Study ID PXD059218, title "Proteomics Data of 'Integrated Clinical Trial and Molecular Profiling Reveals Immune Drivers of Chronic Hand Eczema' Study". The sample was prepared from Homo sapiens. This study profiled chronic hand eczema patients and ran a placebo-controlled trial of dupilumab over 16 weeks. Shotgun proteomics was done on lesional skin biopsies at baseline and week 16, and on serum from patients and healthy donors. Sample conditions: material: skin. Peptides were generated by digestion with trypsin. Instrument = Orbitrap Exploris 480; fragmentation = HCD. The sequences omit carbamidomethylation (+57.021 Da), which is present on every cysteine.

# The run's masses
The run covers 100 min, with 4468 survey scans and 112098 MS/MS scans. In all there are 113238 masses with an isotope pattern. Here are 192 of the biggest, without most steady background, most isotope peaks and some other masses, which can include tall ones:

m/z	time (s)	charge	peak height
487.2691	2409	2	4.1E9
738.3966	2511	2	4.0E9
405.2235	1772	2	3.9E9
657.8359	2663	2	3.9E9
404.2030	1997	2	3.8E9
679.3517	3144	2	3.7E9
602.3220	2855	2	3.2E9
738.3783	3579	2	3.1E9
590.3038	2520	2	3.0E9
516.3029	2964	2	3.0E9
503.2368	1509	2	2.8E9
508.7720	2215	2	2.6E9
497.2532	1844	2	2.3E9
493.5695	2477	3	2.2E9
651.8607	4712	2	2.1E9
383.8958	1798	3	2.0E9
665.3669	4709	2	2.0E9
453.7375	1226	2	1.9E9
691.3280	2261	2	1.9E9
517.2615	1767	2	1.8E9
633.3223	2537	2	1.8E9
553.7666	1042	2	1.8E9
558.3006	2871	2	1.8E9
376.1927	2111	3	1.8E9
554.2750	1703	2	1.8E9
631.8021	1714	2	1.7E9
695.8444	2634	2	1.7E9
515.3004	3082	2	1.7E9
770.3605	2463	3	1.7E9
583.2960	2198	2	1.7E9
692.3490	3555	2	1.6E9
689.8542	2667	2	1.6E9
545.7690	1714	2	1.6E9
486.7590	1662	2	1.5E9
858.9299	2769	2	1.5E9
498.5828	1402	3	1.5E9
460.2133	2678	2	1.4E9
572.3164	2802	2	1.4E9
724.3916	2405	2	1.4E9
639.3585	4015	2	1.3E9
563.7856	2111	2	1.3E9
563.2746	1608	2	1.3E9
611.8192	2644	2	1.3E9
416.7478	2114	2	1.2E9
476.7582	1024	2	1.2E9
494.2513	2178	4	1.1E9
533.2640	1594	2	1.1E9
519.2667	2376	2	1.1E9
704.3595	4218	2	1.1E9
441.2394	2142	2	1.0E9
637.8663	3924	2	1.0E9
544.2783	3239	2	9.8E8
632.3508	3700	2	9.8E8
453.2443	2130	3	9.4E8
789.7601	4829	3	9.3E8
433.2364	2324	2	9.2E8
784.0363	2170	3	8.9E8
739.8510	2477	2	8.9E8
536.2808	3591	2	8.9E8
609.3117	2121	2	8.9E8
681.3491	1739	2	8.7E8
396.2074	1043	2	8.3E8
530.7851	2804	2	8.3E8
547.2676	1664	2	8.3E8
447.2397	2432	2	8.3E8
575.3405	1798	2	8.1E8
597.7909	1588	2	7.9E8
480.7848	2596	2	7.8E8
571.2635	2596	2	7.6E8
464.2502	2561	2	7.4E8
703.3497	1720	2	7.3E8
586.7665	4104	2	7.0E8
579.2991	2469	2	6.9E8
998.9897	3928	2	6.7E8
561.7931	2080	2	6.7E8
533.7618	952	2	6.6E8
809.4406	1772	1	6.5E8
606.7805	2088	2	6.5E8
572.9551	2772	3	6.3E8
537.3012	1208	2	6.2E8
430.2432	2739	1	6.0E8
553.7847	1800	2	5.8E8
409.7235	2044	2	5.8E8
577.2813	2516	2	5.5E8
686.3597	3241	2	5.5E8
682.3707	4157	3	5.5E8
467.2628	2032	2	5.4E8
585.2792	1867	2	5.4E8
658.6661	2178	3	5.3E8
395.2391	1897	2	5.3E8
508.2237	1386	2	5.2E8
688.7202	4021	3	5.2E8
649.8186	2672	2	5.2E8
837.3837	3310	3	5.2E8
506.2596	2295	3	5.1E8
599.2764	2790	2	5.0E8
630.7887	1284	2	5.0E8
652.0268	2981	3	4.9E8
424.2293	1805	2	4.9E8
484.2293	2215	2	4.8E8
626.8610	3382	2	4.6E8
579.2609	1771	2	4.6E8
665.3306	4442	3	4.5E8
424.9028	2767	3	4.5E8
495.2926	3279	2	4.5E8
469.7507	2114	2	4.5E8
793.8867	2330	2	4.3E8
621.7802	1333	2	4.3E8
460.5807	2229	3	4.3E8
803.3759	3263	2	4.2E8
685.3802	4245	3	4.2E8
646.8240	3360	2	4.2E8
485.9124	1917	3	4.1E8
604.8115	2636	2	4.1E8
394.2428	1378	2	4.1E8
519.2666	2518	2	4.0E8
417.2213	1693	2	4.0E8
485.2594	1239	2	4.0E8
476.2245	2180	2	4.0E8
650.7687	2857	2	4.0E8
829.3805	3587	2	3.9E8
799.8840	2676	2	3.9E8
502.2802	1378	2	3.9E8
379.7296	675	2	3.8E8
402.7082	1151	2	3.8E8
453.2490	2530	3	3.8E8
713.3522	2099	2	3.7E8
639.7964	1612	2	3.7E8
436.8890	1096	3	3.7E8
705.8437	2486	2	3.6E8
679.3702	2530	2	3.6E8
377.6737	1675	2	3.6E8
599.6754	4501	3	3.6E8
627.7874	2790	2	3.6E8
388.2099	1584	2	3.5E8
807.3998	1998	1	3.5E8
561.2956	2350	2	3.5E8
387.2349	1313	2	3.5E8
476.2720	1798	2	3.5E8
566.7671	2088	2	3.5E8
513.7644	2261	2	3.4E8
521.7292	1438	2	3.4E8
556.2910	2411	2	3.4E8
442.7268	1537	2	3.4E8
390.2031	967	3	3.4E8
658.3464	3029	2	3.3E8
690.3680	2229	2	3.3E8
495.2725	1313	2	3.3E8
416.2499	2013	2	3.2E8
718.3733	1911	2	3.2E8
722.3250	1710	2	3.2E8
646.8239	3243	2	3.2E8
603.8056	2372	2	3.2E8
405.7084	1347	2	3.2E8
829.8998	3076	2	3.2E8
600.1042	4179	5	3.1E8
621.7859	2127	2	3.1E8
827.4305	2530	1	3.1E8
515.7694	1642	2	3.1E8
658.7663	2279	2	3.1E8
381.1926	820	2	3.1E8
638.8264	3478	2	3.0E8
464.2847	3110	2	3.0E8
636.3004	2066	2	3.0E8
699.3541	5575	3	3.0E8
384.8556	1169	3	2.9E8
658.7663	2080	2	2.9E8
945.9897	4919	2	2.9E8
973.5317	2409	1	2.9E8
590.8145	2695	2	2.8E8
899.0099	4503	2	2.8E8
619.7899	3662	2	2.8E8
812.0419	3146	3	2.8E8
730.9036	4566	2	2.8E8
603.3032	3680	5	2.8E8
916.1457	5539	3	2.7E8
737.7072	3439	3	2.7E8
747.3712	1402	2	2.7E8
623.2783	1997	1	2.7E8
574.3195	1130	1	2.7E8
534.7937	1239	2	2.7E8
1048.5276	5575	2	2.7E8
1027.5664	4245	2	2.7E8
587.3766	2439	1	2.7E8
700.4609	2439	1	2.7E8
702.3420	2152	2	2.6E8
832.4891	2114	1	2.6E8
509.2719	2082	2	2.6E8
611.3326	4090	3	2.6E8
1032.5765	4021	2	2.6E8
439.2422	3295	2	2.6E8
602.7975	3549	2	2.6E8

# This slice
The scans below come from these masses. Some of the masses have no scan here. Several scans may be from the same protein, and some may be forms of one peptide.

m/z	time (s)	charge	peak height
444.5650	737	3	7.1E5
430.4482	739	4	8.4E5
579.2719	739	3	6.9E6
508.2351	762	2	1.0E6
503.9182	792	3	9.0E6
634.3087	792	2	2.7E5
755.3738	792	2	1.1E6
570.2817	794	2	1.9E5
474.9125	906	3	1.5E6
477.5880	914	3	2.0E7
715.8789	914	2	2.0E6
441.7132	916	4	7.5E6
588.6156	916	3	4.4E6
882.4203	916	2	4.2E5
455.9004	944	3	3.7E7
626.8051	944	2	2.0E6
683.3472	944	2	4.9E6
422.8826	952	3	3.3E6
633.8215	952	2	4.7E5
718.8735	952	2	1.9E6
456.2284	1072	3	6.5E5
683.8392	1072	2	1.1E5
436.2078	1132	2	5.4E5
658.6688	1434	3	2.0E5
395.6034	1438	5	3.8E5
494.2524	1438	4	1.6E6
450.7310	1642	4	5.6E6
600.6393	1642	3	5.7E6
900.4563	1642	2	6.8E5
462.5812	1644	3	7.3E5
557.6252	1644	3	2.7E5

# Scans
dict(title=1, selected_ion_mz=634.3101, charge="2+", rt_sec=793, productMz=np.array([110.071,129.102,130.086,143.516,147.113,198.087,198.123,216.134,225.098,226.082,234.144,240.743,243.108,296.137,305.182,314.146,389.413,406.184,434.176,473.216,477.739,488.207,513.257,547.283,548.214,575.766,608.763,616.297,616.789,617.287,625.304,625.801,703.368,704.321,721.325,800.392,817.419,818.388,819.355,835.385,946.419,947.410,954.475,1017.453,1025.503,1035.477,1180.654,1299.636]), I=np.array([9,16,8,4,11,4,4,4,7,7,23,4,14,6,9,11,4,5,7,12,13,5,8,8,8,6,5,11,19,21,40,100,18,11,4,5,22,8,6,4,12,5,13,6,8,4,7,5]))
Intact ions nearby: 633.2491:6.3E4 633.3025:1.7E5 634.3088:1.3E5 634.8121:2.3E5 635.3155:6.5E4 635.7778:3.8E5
Fragment ions:
immonium H: 110.071
y1-H2O: 129.102
y1-NH3: 130.086
y1: 147.113
y2-H2O: 216.134
b2-H2O: 225.098
b2-NH3: 226.082
y2: 234.144
b2: 243.108
b3-H2O: 296.137
y3: 305.182
b3: 314.146
b4-NH3: 434.176
b9-H2O++: 473.216
y9++: 477.739
y10++: 513.257
y5: 547.283
b5-NH3: 548.214
parent-H2O++: 625.304
parent-NH3++: 625.801
y7: 703.368
b7-NH3: 704.321
b7: 721.325
y8-NH3: 800.392
y8: 817.419
b8: 835.385
b9-NH3: 946.419
y9: 954.475
b10-NH3: 1017.453
y10: 1025.503
Leading candidate: QNAHNGVNQASK [secure]
Protein: Suprabasin (SBSN, Q6UWP8)

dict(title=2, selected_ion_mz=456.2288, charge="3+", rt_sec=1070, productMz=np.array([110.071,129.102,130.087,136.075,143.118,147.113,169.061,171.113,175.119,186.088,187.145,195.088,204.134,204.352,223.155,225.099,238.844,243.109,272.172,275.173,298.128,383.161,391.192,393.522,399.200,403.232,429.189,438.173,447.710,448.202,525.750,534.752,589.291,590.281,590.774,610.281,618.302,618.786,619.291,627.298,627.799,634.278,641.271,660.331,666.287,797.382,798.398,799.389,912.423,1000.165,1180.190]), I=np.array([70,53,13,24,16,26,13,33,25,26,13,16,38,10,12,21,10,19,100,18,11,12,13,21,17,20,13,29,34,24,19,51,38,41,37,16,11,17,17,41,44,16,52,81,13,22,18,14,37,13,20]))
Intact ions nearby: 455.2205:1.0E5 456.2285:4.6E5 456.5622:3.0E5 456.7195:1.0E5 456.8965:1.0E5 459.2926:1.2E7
Fragment ions:
immonium H: 110.071
y1-H2O: 129.102
y1-NH3: 130.087
a2: 143.118
y1: 147.113
b2: 171.113
int GQ: 186.088
y2: 204.134
int GQG: 243.109
y3: 275.173
y8++: 399.200
y4: 403.232
y9-H2O++: 447.710
y9-NH3++: 448.202
y11-H2O++: 525.750
y11++: 534.752
y6: 589.291
y12-NH3++: 590.281
y13-H2O++: 618.302
y13-NH3++: 618.786
y13-NH3++ 13C: 619.291
y13++: 627.298
y13++ 13C: 627.799
y7: 660.331
y8: 797.382
y9: 912.423
Leading candidate: LGQGVN(+0.98)HAADQAGK [secure]
Protein: Suprabasin (SBSN, Q6UWP8)

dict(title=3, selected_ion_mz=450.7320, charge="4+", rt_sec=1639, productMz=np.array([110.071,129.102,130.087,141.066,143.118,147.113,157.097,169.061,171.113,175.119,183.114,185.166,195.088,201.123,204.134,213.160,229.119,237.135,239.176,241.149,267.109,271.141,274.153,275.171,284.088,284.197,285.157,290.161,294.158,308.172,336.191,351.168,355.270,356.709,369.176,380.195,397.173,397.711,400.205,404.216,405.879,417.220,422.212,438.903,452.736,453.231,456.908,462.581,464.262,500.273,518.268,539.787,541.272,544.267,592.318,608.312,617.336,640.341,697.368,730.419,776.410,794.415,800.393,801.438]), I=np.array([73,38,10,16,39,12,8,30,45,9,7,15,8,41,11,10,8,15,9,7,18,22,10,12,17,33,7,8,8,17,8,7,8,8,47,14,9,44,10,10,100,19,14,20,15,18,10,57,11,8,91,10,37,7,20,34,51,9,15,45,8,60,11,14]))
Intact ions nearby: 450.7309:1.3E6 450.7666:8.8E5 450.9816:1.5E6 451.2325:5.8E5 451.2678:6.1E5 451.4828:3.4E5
Fragment ions:
immonium H: 110.071
y1-H2O: 129.102
y1-NH3: 130.087
y1: 147.113
int GV: 157.097
b2-H2O: 169.061
int HG: 195.088
int DI-CO: 201.123
y2: 204.134
int DI: 229.119
int VH: 237.135
int HE: 267.109
y5++: 271.141
y3: 275.171
b3-H2O: 284.088
int GVQ: 285.157
int VHG: 294.158
int AVH: 308.172
b4-H2O: 397.173
y8++: 397.711
y4: 404.216
y12+++: 405.879
int HGVQ: 422.212
y13+++: 438.903
y9-H2O++: 452.736
y9-NH3++: 453.231
y14+++: 462.581
y15+++: 500.273
y11++: 539.787
y5: 541.272
y12++: 608.312
y6: 640.341
y7: 697.368
y8-H2O: 776.410
y8: 794.415
Leading candidate: EGDIAVHGVQPGVHEAGK [secure]
Protein: Suprabasin (SBSN, Q6UWP8)
Probable second peptide in the scan: VALVTGANR [z=2] - b2 171.113, y1 175.119, b3 284.197, y4 417.220, y5 518.268, y6 617.336, y7 730.419

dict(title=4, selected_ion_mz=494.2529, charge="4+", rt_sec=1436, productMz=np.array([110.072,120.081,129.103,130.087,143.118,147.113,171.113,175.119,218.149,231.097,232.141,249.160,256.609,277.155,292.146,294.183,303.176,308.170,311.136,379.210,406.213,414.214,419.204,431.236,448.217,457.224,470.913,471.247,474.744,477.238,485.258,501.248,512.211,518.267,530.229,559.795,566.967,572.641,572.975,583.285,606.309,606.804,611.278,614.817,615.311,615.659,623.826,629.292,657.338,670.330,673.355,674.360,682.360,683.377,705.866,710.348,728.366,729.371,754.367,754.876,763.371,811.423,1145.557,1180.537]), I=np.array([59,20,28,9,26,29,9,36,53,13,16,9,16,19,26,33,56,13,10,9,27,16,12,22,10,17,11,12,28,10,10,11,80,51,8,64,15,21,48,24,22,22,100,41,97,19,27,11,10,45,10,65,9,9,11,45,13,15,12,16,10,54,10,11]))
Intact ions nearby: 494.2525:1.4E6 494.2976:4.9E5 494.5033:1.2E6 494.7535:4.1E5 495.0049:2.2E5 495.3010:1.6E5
Fragment ions:
immonium H: 110.072
int GL-CO: 143.118
int GL: 171.113
y1: 175.119
a2: 231.097
y2: 232.141
b4-H2O++: 256.609
y3: 303.176
int GLH: 308.170
y8++: 406.213
y4-NH3: 414.214
y4: 431.236
b8-H2O++: 448.217
b8++: 457.224
y9++: 474.744
y5-NH3: 501.248
b4-H2O: 512.211
y5: 518.267
b4: 530.229
y11++: 559.795
y16+++: 572.641
b5-H2O: 611.278
y12-H2O++: 614.817
y12-NH3++: 615.311
y17+++: 615.659
y12++: 623.826
b5: 629.292
y7-NH3: 657.338
b12-H2O++: 670.330
y13++: 673.355
y7: 674.360
b6-H2O: 710.348
b6: 728.366
b14-H2O++: 763.371
y8: 811.423
b10-H2O: 1145.557
Leading candidate: EEDRVVQGLHHGVSQAGR [secure]
Protein: Suprabasin (SBSN, Q6UWP8)

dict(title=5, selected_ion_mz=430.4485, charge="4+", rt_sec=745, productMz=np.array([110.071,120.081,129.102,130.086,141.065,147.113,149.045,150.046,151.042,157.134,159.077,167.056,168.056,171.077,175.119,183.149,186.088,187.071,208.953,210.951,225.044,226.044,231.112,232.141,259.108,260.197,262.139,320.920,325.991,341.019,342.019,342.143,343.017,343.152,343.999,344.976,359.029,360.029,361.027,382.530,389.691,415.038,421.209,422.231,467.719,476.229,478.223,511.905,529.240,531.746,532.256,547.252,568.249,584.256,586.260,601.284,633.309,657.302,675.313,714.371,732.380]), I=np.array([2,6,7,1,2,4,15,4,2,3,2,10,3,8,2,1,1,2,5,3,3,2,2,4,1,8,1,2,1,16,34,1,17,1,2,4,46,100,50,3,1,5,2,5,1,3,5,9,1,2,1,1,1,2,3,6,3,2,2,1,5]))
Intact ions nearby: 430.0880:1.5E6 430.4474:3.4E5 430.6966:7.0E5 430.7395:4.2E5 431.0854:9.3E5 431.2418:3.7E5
Fragment ions:
immonium H: 110.071
immonium F: 120.081
y1: 175.119
y2: 232.141
b10++: 467.719
y5: 529.240
b11++: 531.746
y6-H2O: 568.249
y6: 586.260
y7: 657.302
Leading candidate: FGQGAHHAAGQAGN(-17.03)EAGR [outside chance]
Protein: Suprabasin (SBSN, Q6UWP8), if the peptide is right

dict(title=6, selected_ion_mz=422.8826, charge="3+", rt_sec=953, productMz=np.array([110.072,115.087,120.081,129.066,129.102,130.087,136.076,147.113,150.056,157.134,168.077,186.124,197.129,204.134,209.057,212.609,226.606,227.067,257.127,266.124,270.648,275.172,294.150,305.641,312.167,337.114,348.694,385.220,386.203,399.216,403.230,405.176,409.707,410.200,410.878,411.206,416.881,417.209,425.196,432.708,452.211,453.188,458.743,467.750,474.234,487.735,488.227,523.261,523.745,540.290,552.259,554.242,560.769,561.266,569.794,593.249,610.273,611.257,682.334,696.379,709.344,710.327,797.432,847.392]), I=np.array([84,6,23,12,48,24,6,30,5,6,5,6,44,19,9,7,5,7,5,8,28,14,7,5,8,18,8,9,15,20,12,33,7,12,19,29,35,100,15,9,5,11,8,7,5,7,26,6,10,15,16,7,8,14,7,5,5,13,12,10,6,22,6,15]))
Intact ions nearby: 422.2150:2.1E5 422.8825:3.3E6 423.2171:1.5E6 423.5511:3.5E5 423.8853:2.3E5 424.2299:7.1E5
Fragment ions:
immonium H: 110.072
immonium F: 120.081
int AG: 129.066
y1-H2O: 129.102
y1-NH3: 130.087
y1: 147.113
b2-H2O: 168.077
y2-H2O: 186.124
y2: 204.134
b4-H2O++: 226.606
int QAG: 257.127
int HQ: 266.124
y5++: 270.648
y3: 275.172
b6-H2O++: 305.641
y9+++: 312.167
y7++: 348.694
y4-H2O: 385.220
y4-NH3: 386.203
y8++: 399.216
y4: 403.230
parent-H2O+++: 416.881
parent-NH3+++: 417.209
b8++: 432.708
b4-H2O: 452.211
b4-NH3: 453.188
y9-H2O++: 458.743
y9++: 467.750
b9-H2O++: 487.735
b9-NH3++: 488.227
y5-NH3: 523.261
b10-NH3++: 523.745
y5: 540.290
b11-NH3++: 552.259
b5-NH3: 554.242
b11++: 560.769
y11++: 569.794
b6-H2O: 610.273
b6-NH3: 611.257
y7: 696.379
b7-H2O: 709.344
b7-NH3: 710.327
y8: 797.432
b8-NH3: 847.392
Leading candidate: QGFHTGVHQAGK [secure]
Protein: Suprabasin (SBSN, Q6UWP8)

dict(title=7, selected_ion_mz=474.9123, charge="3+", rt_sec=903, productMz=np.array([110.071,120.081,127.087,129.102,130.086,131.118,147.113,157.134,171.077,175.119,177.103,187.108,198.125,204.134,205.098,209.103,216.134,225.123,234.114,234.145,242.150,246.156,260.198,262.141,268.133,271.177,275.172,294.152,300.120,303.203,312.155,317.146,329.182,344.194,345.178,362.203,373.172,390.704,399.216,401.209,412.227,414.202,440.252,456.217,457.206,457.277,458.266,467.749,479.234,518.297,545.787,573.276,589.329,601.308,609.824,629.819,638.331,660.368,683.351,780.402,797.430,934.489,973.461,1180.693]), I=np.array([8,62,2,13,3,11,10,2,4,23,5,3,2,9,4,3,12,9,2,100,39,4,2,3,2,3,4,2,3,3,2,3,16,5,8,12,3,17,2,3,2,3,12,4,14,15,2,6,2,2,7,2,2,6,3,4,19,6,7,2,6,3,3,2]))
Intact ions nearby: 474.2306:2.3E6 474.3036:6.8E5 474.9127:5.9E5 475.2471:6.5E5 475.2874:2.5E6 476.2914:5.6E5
Fragment ions:
immonium H: 110.071
immonium F: 120.081
y1-H2O: 129.102
y1-NH3: 130.086
y1: 147.113
a2: 177.103
y2-NH3: 187.108
y2: 204.134
b2: 205.098
y4++: 216.134
y3: 303.203
y8-NH3++: 390.704
y8++: 399.216
y9++: 467.749
y5: 518.297
y11++: 545.787
y6: 589.329
b12-H2O++: 601.308
y12++: 609.824
b13-H2O++: 629.819
y13++: 638.331
y7: 660.368
y8-NH3: 780.402
y8: 797.430
y9: 934.489
Leading candidate: FGQGVHHAASQVGK [secure]
Protein: Suprabasin (SBSN, Q6UWP8)

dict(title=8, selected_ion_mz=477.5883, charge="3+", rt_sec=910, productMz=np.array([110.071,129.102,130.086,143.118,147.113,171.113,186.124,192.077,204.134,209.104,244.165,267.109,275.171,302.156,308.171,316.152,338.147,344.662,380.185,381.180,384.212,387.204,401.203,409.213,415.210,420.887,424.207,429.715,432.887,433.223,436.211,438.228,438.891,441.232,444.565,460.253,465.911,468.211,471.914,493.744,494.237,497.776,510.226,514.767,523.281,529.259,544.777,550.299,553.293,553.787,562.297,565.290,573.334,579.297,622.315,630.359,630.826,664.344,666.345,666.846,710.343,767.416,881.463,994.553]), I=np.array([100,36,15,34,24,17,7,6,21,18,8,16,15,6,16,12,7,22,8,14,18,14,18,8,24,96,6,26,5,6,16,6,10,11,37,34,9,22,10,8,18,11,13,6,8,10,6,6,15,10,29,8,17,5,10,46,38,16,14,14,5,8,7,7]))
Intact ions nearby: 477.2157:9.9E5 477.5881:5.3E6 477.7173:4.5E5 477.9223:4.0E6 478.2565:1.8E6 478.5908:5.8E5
Fragment ions:
immonium H: 110.071
y1-H2O: 129.102
y1-NH3: 130.086
a2: 143.118
y1: 147.113
b2: 171.113
y2-H2O: 186.124
y2: 204.134
int AH: 209.104
int HE: 267.109
y3: 275.171
b3: 308.171
int AHE: 338.147
y8++: 384.212
b7++: 401.203
y12+++: 420.887
b8++: 429.715
y9++: 441.232
y13+++: 444.565
y5: 460.253
parent-NH3+++: 471.914
int HEIN: 494.237
y10++: 497.776
b10++: 514.767
b5: 550.299
y11-H2O++: 553.293
y11-NH3++: 553.787
y11++: 562.297
y6: 573.334
y12-NH3++: 622.315
y7: 630.359
y12++: 630.826
b6: 664.344
y13++: 666.345
y13++ 13C: 666.846
y8: 767.416
y9: 881.463
y10: 994.553
Leading candidate: VAHEINHGIGQAGK [secure]
Protein: Suprabasin (SBSN, Q6UWP8)

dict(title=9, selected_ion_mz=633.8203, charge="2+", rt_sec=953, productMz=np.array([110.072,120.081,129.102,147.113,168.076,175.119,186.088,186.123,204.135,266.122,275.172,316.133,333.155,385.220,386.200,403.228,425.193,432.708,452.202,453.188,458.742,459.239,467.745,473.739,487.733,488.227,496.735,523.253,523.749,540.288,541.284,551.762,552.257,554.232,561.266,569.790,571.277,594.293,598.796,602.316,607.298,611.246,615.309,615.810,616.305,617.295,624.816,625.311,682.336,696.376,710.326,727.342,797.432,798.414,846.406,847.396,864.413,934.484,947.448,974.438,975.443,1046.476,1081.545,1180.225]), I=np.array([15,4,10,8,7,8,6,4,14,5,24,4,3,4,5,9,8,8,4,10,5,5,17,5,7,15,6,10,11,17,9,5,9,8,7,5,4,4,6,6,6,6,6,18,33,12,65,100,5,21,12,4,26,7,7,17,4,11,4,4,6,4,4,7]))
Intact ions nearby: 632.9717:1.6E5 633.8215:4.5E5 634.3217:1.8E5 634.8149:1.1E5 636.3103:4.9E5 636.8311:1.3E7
The same neutral mass as scan 6, in a different charge state and at about the same time. The peaks in common include scan 6's y2, y3, y4, y5, y7, y8, y9++ and y11++.
Fragment ions:
immonium H: 110.072
immonium F: 120.081
y1-H2O: 129.102
y1: 147.113
b2-H2O: 168.076
b2: 186.088
y2-H2O: 186.123
y2: 204.135
int HQ: 266.122
y3: 275.172
b3-NH3: 316.133
b3: 333.155
y4-H2O: 385.220
y4-NH3: 386.200
y4: 403.228
b8++: 432.708
b4-H2O: 452.202
b4-NH3: 453.188
y9-H2O++: 458.742
y9-NH3++: 459.239
y9++: 467.745
b9-H2O++: 487.733
b9-NH3++: 488.227
b9++: 496.735
y5-NH3: 523.253
b10-NH3++: 523.749
y5: 540.288
y10++: 541.284
b11-H2O++: 551.762
b11-NH3++: 552.257
b5-NH3: 554.232
y11++: 569.790
b6-NH3: 611.246
parent-H2O++: 624.816
parent-NH3++: 625.311
y7: 696.376
b7-NH3: 710.326
b7: 727.342
y8: 797.432
b8-H2O: 846.406
b8-NH3: 847.396
b8: 864.413
y9: 934.484
b9-NH3: 975.443
b10-NH3: 1046.476
y10: 1081.545
Leading candidate: QGFHTGVHQAGK [secure]
Protein: Suprabasin (SBSN, Q6UWP8)

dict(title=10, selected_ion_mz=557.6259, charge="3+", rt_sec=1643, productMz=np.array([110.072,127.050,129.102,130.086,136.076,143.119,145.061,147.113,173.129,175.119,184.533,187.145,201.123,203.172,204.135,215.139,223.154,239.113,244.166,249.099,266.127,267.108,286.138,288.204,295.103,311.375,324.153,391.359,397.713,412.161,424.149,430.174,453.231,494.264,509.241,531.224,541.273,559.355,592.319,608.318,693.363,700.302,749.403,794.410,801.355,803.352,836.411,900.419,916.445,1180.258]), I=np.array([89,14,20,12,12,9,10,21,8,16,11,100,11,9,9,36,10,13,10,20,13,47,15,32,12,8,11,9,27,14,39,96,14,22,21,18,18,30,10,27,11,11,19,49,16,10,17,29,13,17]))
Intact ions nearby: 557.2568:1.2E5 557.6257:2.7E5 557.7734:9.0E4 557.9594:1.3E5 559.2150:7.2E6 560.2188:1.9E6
Relative to scan 3, this peptide measures about 129.04 Da lighter. The peaks in common include that scan's y1, y2, y5, y8, y8++ and y12++.
Fragment ions:
immonium H: 110.072
y1-H2O: 129.102
y1-NH3: 130.086
a2: 145.061
y1: 147.113
y2: 204.135
b3: 286.138
y8++: 397.713
y9-NH3++: 453.231
y5: 541.273
y12++: 608.318
y14++: 693.363
b8: 749.403
y8: 794.410
Leading candidate: GDIAVHGVQPGVHEAGK [probable]
Protein: Suprabasin (SBSN, Q6UWP8)

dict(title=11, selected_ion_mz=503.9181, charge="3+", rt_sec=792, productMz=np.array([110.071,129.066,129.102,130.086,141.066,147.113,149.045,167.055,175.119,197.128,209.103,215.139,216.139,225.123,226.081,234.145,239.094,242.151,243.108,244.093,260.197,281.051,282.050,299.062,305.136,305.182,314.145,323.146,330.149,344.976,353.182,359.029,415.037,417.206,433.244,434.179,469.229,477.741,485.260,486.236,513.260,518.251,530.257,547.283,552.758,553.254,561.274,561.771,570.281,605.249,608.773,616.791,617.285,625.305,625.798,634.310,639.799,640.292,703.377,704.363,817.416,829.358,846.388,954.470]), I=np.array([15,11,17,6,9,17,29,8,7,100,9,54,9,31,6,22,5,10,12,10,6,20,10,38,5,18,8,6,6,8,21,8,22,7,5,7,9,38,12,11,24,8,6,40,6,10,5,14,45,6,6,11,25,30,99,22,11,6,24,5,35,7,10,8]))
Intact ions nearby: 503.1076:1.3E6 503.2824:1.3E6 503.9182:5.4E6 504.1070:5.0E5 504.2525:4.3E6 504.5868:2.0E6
Relative to scan 1, the neutral mass is about 242.13 Da heavier. The two peak together, so the shorter may have broken off the longer in the ion source. Recurring here: that scan's y2, y3, y5, y7, y8, y9, y9++ and y10++.
Fragment ions:
immonium H: 110.071
y1-H2O: 129.102
y1-NH3: 130.086
y1: 147.113
int AH: 209.103
a2: 215.139
b2-H2O: 225.123
y2: 234.145
int LQ: 242.151
int QN: 243.108
y3: 305.182
int QNA: 314.145
int NAH: 323.146
b3-H2O: 353.182
y4: 433.244
y9-NH3++: 469.229
y9++: 477.741
y10++: 513.260
y5-NH3: 530.257
y5: 547.283
y11-H2O++: 561.274
y11-NH3++: 561.771
y11++: 570.281
y12-H2O++: 625.305
y12-NH3++: 625.798
y12++: 634.310
y7: 703.377
y8: 817.416
b8-H2O: 846.388
y9: 954.470
Leading candidate: ELQNAHNGVNQASK [secure]
Protein: Suprabasin (SBSN, Q6UWP8)

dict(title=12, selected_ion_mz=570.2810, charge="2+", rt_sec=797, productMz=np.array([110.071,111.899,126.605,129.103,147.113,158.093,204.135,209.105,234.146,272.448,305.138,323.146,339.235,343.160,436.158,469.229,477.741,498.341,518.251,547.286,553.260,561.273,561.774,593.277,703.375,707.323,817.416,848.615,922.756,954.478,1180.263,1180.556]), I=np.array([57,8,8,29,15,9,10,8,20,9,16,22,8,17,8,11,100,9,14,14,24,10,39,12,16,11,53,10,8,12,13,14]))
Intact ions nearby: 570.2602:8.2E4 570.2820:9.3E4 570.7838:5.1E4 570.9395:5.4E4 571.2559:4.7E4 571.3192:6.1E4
Against scan 1, this peptide measures about 128.06 Da lighter. The two peak together, so the shorter may have broken off the longer in the ion source. Shared peaks include that scan's y1, y2, y5, y7, y8, y9 and y9++. Moved by the same mass: that scan's b7 to 593.277 (b6 here), b8 to 707.323 (b7 here).
Fragment ions:
immonium H: 110.071
y1-H2O: 129.103
y1: 147.113
a2: 158.093
int AH: 209.105
y2: 234.146
b3-H2O: 305.138
b3: 323.146
y9-NH3++: 469.229
y9++: 477.741
y5: 547.286
parent-H2O++: 561.273
parent-NH3++: 561.774
b6: 593.277
y7: 703.375
b7: 707.323
y8: 817.416
y9: 954.478
Leading candidate: NAHNGVNQASK [secure]
Protein: Suprabasin (SBSN, Q6UWP8)

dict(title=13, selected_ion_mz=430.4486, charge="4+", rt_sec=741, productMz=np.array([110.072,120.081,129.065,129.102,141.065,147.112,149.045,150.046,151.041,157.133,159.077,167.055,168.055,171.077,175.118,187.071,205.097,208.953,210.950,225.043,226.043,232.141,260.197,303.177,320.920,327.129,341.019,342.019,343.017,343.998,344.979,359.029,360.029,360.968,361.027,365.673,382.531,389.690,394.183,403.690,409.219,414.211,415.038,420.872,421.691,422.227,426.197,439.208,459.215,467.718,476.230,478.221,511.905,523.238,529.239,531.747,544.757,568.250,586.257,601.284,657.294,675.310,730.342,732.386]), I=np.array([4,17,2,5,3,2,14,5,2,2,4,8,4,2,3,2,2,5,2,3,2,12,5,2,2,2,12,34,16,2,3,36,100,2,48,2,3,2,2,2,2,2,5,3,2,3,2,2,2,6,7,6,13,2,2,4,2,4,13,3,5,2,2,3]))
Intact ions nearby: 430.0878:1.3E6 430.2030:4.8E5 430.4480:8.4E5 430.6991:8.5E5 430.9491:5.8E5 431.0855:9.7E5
Fragment ions:
immonium H: 110.072
immonium F: 120.081
y1: 175.118
b2: 205.097
y2: 232.141
y3: 303.177
b8++: 403.690
y4-H2O: 414.211
y9++: 421.691
parent-NH3++++: 426.197
b9++: 439.208
b10++: 467.718
b11-NH3++: 523.238
y5: 529.239
b11++: 531.747
y6-H2O: 568.250
y6: 586.257
y7: 657.294
Leading candidate: FGQGAHHAAGQAGN(-17.03)EAGR [favoured]
Protein: Suprabasin (SBSN, Q6UWP8), if the peptide is right

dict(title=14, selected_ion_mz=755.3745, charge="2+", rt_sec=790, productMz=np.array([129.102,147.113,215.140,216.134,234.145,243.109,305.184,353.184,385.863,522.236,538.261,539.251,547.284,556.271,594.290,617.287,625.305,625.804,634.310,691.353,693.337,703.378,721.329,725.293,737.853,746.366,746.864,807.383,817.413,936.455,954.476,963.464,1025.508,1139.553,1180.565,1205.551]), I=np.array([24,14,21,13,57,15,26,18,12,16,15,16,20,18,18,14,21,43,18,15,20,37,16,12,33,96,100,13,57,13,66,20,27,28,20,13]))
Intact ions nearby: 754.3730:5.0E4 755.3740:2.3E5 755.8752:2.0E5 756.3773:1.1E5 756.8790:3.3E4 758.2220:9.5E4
Same neutral mass as scan 11, at another charge and at about the same time. The peaks in common include scan 11's y1, y2, y3, y5, y7, y8, y9 and y12++.
Fragment ions:
y1-H2O: 129.102
y1: 147.113
a2: 215.140
y2-H2O: 216.134
y2: 234.145
int QN: 243.109
y3: 305.184
b3-H2O: 353.184
b5-H2O: 538.261
b10++: 539.251
y5: 547.284
b5: 556.271
b11-H2O++: 594.290
y12-H2O++: 625.305
y12-NH3++: 625.804
y12++: 634.310
b6: 693.337
y7: 703.378
parent-H2O++: 746.366
parent-NH3++: 746.864
b7: 807.383
y8: 817.413
y9-H2O: 936.455
y9: 954.476
b9: 963.464
y10: 1025.508
y11: 1139.553
b11: 1205.551
Leading candidate: ELQNAHNGVNQASK [secure]
Protein: Suprabasin (SBSN, Q6UWP8)

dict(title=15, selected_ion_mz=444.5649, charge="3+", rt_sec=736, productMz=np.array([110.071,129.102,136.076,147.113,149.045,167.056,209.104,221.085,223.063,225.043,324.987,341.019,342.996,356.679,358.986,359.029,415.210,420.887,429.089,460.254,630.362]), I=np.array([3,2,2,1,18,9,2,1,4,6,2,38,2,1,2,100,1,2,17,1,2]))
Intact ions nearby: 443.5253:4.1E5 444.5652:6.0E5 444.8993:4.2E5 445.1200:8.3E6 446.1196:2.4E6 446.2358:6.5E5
Against scan 8, this peptide measures about 99.07 Da lighter. Recurring here: that scan's y1, y5, y7 and y12+++. Moved by the same mass: scan 8's b3 to 209.104 (b2 here).
Fragment ions:
immonium H: 110.071
y1-H2O: 129.102
y1: 147.113
b2: 209.104
y12+++: 420.887
y5: 460.254
y7: 630.362
Leading candidate: AHEINHGIGQAGK [favoured]
Protein: Suprabasin (SBSN, Q6UWP8), if the peptide is right

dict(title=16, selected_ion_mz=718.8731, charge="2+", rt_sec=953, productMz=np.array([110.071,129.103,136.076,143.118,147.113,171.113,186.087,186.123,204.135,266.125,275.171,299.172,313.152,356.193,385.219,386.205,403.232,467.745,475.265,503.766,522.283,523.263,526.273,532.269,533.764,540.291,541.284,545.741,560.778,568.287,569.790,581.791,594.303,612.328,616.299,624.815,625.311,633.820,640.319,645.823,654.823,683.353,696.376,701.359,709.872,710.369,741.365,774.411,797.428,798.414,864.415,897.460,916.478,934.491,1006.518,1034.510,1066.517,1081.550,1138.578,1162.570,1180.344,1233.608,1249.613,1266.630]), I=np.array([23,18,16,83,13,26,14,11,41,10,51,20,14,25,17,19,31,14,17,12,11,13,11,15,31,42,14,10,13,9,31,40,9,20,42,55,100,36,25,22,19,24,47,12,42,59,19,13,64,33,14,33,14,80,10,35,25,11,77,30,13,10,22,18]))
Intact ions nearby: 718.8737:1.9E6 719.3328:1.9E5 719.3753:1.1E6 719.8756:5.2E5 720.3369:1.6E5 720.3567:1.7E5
Against scan 9, this peptide measures about 170.11 Da heavier. The two peak together, so the shorter may have broken off the longer in the ion source. Shared peaks include scan 9's y5, y7, y8, y9, y9++, y10, y10++ and y11++. Moved by the same mass, divided by the ion's charge: that scan's b2 to 356.193 (b4 here), b7 to 897.460 (b9 here), b8 to 1034.510 (b10 here), b9++ to 581.791 (b11++ here).
Fragment ions:
immonium H: 110.071
y1-H2O: 129.103
a2: 143.118
y1: 147.113
b2: 171.113
int QG: 186.087
y2-H2O: 186.123
y2: 204.135
int HQ: 266.125
y3: 275.171
b3: 299.172
b4: 356.193
y4-H2O: 385.219
y4-NH3: 386.205
y4: 403.232
y9++: 467.745
y5-NH3: 523.263
y10-H2O++: 532.269
y5: 540.291
y10++: 541.284
y11-H2O++: 560.778
y11++: 569.790
b11++: 581.791
a6: 612.328
y12-H2O++: 624.815
y12-NH3++: 625.311
y12++: 633.820
b6: 640.319
b13++: 645.823
y13++: 683.353
y7: 696.376
parent-H2O++: 709.872
parent-NH3++: 710.369
b7: 741.365
y8: 797.428
b9: 897.460
y9-H2O: 916.478
y9: 934.491
a10: 1006.518
b10: 1034.510
y10: 1081.550
y11: 1138.578
b11: 1162.570
b12: 1233.608
y12-NH3: 1249.613
y12: 1266.630
Leading candidate: AVQGFHTGVHQAGK [secure]
Protein: Suprabasin (SBSN, Q6UWP8)

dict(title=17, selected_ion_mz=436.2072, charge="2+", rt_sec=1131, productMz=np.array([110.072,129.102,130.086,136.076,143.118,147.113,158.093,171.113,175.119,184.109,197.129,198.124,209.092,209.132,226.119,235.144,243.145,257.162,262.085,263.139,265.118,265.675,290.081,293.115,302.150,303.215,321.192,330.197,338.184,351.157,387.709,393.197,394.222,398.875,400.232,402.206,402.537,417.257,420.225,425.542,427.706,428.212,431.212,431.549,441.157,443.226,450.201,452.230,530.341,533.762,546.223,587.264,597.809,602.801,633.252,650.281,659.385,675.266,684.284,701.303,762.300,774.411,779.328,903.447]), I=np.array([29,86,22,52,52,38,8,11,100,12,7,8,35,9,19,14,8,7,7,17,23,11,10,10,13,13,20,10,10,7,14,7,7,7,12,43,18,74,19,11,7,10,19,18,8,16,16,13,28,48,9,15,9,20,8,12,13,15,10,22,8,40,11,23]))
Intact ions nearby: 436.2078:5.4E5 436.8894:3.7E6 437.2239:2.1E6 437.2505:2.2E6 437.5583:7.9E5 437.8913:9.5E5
Fragment ions:
immonium H: 110.072
y1-H2O: 129.102
y1-NH3: 130.086
a2: 143.118
y1: 147.113
b2: 171.113
a3: 257.162
y6++: 351.157
y4: 450.201
y5: 587.264
y6-NH3: 684.284
y6: 701.303
Leading candidate: GLNHGMDK [favoured]
Protein: Suprabasin (SBSN, Q6UWP8), if the peptide is right

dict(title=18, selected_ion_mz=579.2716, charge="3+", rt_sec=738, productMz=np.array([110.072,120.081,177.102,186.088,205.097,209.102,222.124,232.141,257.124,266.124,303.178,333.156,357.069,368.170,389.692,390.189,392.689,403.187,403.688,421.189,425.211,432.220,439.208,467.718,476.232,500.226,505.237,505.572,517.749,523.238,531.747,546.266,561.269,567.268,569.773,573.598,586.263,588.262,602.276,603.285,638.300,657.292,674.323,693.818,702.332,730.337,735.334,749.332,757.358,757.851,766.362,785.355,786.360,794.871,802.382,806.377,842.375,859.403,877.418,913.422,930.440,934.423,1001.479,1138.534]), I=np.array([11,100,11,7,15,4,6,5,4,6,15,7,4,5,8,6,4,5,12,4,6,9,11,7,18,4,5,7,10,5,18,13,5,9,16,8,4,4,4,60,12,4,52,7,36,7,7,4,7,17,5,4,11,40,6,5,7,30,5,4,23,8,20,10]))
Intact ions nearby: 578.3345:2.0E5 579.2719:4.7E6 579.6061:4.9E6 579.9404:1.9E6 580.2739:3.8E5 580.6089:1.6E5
Fragment ions:
immonium H: 110.072
immonium F: 120.081
a2: 177.102
int GQ: 186.088
b2: 205.097
int AH: 209.102
y2: 232.141
int QGA: 257.124
int GAH: 266.124
y3: 303.178
b3: 333.156
b7++: 368.170
y8-H2O++: 392.689
int GAHH: 403.187
b8++: 403.688
y4: 432.220
b9++: 439.208
b10++: 467.718
b11-NH3++: 523.238
b11++: 531.747
y5: 546.266
b12++: 567.268
y12++: 569.773
parent-NH3+++: 573.598
y6-NH3: 586.263
y6: 603.285
y13++: 638.300
y7-NH3: 657.292
y7: 674.323
y15-NH3++: 693.818
y15++: 702.332
b7: 735.334
y16-H2O++: 757.358
y16-NH3++: 757.851
y16++: 766.362
y8-NH3: 785.355
y17-NH3++: 786.360
y17++: 794.871
y8: 802.382
b8: 806.377
y9-NH3: 842.375
y9: 859.403
y10-NH3: 913.422
y10: 930.440
b10: 934.423
y11: 1001.479
y12: 1138.534
Leading candidate: FGQGAHHAAGQAGNEAGR [secure]
Protein: Suprabasin (SBSN, Q6UWP8)

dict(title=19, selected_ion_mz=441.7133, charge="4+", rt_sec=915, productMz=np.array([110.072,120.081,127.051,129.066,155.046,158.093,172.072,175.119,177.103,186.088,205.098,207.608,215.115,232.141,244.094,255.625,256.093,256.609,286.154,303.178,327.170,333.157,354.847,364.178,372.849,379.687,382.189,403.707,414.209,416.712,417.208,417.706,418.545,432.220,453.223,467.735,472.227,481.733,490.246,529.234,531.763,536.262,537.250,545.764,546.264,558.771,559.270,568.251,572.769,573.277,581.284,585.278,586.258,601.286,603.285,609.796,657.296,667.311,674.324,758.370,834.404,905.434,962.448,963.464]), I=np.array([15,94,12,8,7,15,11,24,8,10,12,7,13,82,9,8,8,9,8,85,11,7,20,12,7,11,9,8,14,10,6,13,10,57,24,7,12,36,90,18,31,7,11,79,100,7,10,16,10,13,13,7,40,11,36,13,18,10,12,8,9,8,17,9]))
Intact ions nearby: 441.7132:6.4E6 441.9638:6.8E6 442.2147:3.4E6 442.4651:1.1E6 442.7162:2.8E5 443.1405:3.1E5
Fragment ions:
immonium H: 110.072
immonium F: 120.081
int AG: 129.066
y1-NH3: 158.093
int GN: 172.072
y1: 175.119
a2: 177.103
int GQ: 186.088
b2: 205.098
y4-H2O++: 207.608
y2-NH3: 215.115
y2: 232.141
int NE: 244.094
y3-NH3: 286.154
y3: 303.178
b3: 333.157
b11+++: 364.178
b7++: 382.189
y4-H2O: 414.209
b8++: 417.706
y4: 432.220
b9++: 453.223
b10++: 481.733
y5-NH3: 529.234
b11-NH3++: 537.250
b11++: 545.764
y5: 546.264
b12-NH3++: 572.769
b12++: 581.284
y6-H2O: 585.278
y6-NH3: 586.258
b13-NH3++: 601.286
y6: 603.285
b13++: 609.796
y7-NH3: 657.296
y7: 674.324
b8: 834.404
b9: 905.434
Leading candidate: FGQGVHHAAGQAGNEAGR [secure]
Protein: Suprabasin (SBSN, Q6UWP8)

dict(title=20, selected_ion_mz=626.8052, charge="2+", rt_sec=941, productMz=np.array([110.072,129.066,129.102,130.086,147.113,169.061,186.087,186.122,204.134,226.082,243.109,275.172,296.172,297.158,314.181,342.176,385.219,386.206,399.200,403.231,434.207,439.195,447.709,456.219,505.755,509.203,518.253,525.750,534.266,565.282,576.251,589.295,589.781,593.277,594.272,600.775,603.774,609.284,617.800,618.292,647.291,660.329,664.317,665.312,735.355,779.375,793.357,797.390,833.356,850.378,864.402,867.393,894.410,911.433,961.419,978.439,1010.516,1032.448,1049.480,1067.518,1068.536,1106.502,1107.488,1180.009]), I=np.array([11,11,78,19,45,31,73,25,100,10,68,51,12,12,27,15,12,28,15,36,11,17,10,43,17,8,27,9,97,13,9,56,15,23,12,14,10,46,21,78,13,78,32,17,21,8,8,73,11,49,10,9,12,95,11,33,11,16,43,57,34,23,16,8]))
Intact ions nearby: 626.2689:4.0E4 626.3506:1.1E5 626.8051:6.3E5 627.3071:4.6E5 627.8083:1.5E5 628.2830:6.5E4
Relative to scan 2, this peptide measures about 114.07 Da lighter. The peaks in common include scan 2's y1, y2, y3, y4, y6, y7, y8 and y8++.
Fragment ions:
immonium H: 110.072
int AG: 129.066
y1-H2O: 129.102
y1-NH3: 130.086
y1: 147.113
b2-NH3: 169.061
b2: 186.087
y2: 204.134
b3-NH3: 226.082
b3: 243.109
y3: 275.172
a4: 314.181
b4: 342.176
y4-H2O: 385.219
y4-NH3: 386.206
y8++: 399.200
y4: 403.231
b5-NH3: 439.195
y9-NH3++: 447.709
b5: 456.219
y10++: 505.755
y5: 518.253
y11-NH3++: 525.750
y11++: 534.266
a6: 565.282
b6-NH3: 576.251
y6: 589.295
y12-NH3++: 589.781
b6: 593.277
parent-H2O++: 617.800
parent-NH3++: 618.292
b7-NH3: 647.291
y7: 660.329
b7: 664.317
b8: 735.355
y8-H2O: 779.375
y8: 797.390
b9-NH3: 833.356
b9: 850.378
y9-NH3: 894.410
y9: 911.433
b10-NH3: 961.419
b10: 978.439
b11-NH3: 1032.448
b11: 1049.480
y11: 1067.518
b12: 1106.502
Leading candidate: GQGVNHAADQAGK [secure]
Protein: Suprabasin (SBSN, Q6UWP8)

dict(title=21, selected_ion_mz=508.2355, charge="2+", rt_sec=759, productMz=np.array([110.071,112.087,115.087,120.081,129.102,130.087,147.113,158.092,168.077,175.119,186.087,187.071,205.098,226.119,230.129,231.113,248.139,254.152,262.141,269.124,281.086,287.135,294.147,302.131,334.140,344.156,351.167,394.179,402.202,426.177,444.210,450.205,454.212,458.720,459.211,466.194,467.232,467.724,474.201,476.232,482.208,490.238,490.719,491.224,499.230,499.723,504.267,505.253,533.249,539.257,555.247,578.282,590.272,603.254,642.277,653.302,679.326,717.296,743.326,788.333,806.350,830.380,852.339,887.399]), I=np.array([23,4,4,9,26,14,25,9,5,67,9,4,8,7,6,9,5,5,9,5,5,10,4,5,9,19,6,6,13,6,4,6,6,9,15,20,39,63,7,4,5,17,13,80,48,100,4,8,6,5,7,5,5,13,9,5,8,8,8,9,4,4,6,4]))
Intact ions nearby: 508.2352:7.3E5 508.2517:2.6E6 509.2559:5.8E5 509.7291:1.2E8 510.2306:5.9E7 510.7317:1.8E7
Fragment ions:
immonium H: 110.071
y1-H2O: 129.102
y1-NH3: 130.087
y1: 147.113
a2: 158.092
b2-H2O: 168.077
b2: 186.087
y2: 262.141
y5++: 302.131
b8-H2O++: 426.177
y8++: 444.210
y4: 466.194
parent-CH4SO++: 476.232
parent-H2O++: 499.230
parent-NH3++: 499.723
b5-NH3: 533.249
y5-CH4SO: 539.257
b6-NH3: 590.272
y5: 603.254
y6-CH4SO: 653.302
y6: 717.296
y7: 830.380
b8-NH3: 852.339
y8: 887.399
Leading candidate: QGLNHGM(+15.99)DK [secure]
Protein: Suprabasin (SBSN, Q6UWP8)

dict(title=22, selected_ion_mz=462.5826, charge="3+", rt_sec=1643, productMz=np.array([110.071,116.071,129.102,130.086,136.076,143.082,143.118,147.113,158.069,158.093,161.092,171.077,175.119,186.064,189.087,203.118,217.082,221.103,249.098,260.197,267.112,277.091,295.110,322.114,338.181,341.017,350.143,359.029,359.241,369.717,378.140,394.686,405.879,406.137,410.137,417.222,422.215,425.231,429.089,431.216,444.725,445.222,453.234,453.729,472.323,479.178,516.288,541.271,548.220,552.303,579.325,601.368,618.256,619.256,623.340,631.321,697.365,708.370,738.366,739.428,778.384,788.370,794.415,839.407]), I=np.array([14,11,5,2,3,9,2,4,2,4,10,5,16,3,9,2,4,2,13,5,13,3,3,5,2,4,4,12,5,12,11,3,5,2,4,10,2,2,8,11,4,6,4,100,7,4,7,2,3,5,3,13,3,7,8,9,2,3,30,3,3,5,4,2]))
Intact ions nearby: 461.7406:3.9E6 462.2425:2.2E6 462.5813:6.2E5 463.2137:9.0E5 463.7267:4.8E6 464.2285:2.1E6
Compared with scan 10, this peptide measures about 285.13 Da lighter. The two peak together, so the shorter may have broken off the longer in the ion source. Shared peaks include scan 10's y1, y5 and y8.
Fragment ions:
immonium H: 110.071
y1-H2O: 129.102
y1-NH3: 130.086
a2: 143.118
y1: 147.113
y12+++: 405.879
y9-NH3++: 453.234
y5: 541.271
y7: 697.365
y8: 794.415
Leading candidate: AVHGVQPGVHEAGK [uncertain]
Protein: Suprabasin (SBSN, Q6UWP8), if the peptide is right

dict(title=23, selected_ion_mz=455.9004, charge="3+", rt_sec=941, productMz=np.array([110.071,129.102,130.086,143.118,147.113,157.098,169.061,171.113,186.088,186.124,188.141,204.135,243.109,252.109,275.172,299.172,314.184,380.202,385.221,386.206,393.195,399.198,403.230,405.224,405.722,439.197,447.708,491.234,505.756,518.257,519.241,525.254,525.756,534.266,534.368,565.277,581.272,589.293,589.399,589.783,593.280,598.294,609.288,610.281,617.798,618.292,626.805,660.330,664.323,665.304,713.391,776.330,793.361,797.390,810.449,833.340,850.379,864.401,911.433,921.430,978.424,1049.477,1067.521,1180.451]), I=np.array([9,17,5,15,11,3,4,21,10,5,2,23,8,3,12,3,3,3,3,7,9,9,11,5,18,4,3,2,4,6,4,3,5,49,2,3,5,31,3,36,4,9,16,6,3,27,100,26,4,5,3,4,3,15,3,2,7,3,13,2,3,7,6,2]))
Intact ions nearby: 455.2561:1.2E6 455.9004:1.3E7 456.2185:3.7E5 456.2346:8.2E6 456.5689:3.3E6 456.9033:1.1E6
Against scan 2, the neutral mass is about 0.99 Da lighter. Shared peaks include scan 2's y1, y2, y3, y4, y6, y7, y8 and y8++. Moved by the same mass, divided by the ion's charge: that scan's y9 to 911.433, y11++ to 534.266, y13++ to 626.805.
Fragment ions:
immonium H: 110.071
y1-H2O: 129.102
y1-NH3: 130.086
a2: 143.118
y1: 147.113
int GV: 157.098
b2: 171.113
int GQ: 186.088
y2-H2O: 186.124
y2: 204.135
int GQG: 243.109
int NH: 252.109
y3: 275.172
b3: 299.172
b8-H2O++: 380.202
y4-H2O: 385.221
y4-NH3: 386.206
y8++: 399.198
y4: 403.230
y9-NH3++: 447.708
y10++: 505.756
y5: 518.257
y11-H2O++: 525.254
y11-NH3++: 525.756
y11++: 534.266
y6: 589.293
y12-NH3++: 589.783
y12++: 598.294
y13-H2O++: 617.798
y13-NH3++: 618.292
y13++: 626.805
y7: 660.330
y8: 797.390
y9: 911.433
y11: 1067.521
Leading candidate: LGQGVNHAADQAGK [secure]
Protein: Suprabasin (SBSN, Q6UWP8)

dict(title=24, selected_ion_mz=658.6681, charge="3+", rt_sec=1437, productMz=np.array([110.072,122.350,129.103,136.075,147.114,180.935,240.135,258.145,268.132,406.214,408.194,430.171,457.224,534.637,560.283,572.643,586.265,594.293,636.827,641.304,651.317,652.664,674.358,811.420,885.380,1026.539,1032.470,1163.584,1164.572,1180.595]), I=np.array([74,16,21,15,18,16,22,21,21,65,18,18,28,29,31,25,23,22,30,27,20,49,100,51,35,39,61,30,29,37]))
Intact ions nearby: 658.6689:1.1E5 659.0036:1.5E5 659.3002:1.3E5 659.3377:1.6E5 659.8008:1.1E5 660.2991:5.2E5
The same neutral mass as scan 4, in a different charge state and at about the same time. Recurring here: that scan's b8++, y7, y8, y8++ and y16+++.
Fragment ions:
immonium H: 110.072
y8++: 406.214
b8++: 457.224
y16+++: 572.643
parent-H2O+++: 652.664
y7: 674.358
y8: 811.420
b10: 1163.584
Leading candidate: EEDRVVQGLHHGVSQAGR [uncertain]
Protein: Suprabasin (SBSN, Q6UWP8), if the peptide is right

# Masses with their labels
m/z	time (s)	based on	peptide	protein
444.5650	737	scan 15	AHEINHGIGQAGK (uncertain)	SBSN, if the peptide is right
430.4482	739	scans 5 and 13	FGQGAHHAAGQAGN(-17.03)EAGR (uncertain)	SBSN, if the peptide is right
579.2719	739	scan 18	FGQGAHHAAGQAGNEAGR	SBSN
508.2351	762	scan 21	QGLNHGM(+15.99)DK	SBSN
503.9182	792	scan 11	ELQNAHNGVNQASK	SBSN
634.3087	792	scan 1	QNAHNGVNQASK	SBSN
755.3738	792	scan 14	ELQNAHNGVNQASK	SBSN
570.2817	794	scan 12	NAHNGVNQASK	SBSN
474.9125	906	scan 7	FGQGVHHAASQVGK	SBSN
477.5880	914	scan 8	VAHEINHGIGQAGK	SBSN
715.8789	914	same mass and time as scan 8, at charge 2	VAHEINHGIGQAGK	SBSN
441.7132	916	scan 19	FGQGVHHAAGQAGNEAGR	SBSN
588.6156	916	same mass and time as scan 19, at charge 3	FGQGVHHAAGQAGNEAGR	SBSN
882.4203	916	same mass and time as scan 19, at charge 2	FGQGVHHAAGQAGNEAGR	SBSN
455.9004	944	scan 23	LGQGVNHAADQAGK	SBSN
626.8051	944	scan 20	GQGVNHAADQAGK	SBSN
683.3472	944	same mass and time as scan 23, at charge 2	LGQGVNHAADQAGK	SBSN
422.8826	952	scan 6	QGFHTGVHQAGK	SBSN
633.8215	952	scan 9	QGFHTGVHQAGK	SBSN
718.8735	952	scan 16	AVQGFHTGVHQAGK	SBSN
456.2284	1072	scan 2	LGQGVN(+0.98)HAADQAGK	SBSN
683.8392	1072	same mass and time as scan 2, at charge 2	LGQGVN(+0.98)HAADQAGK	SBSN
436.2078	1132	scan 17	GLNHGMDK (uncertain)	SBSN, if the peptide is right
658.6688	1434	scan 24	EEDRVVQGLHHGVSQAGR (uncertain)	SBSN, if the peptide is right
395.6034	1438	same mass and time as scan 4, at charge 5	EEDRVVQGLHHGVSQAGR	SBSN
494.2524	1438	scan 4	EEDRVVQGLHHGVSQAGR	SBSN
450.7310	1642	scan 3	EGDIAVHGVQPGVHEAGK	SBSN
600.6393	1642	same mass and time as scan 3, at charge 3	EGDIAVHGVQPGVHEAGK	SBSN
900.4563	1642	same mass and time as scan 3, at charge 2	EGDIAVHGVQPGVHEAGK	SBSN
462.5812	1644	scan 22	AVHGVQPGVHEAGK (uncertain)	SBSN, if the peptide is right
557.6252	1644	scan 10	GDIAVHGVQPGVHEAGK	SBSN

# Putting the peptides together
- Scans 1, 2, 3, 4, 6, 7, 8, 9, 10, 11, 12, 14, 16, 18, 19, 20, 21 and 23: 15 peptides of Suprabasin (SBSN, Q6UWP8). These scans cover residues 88-110, 170-187, 242-259, 386-417, 436-453, 476-489, 494-507 and 526-539 of its 590 residues. Scans 5, 13, 15, 17, 22 and 24 may belong here too.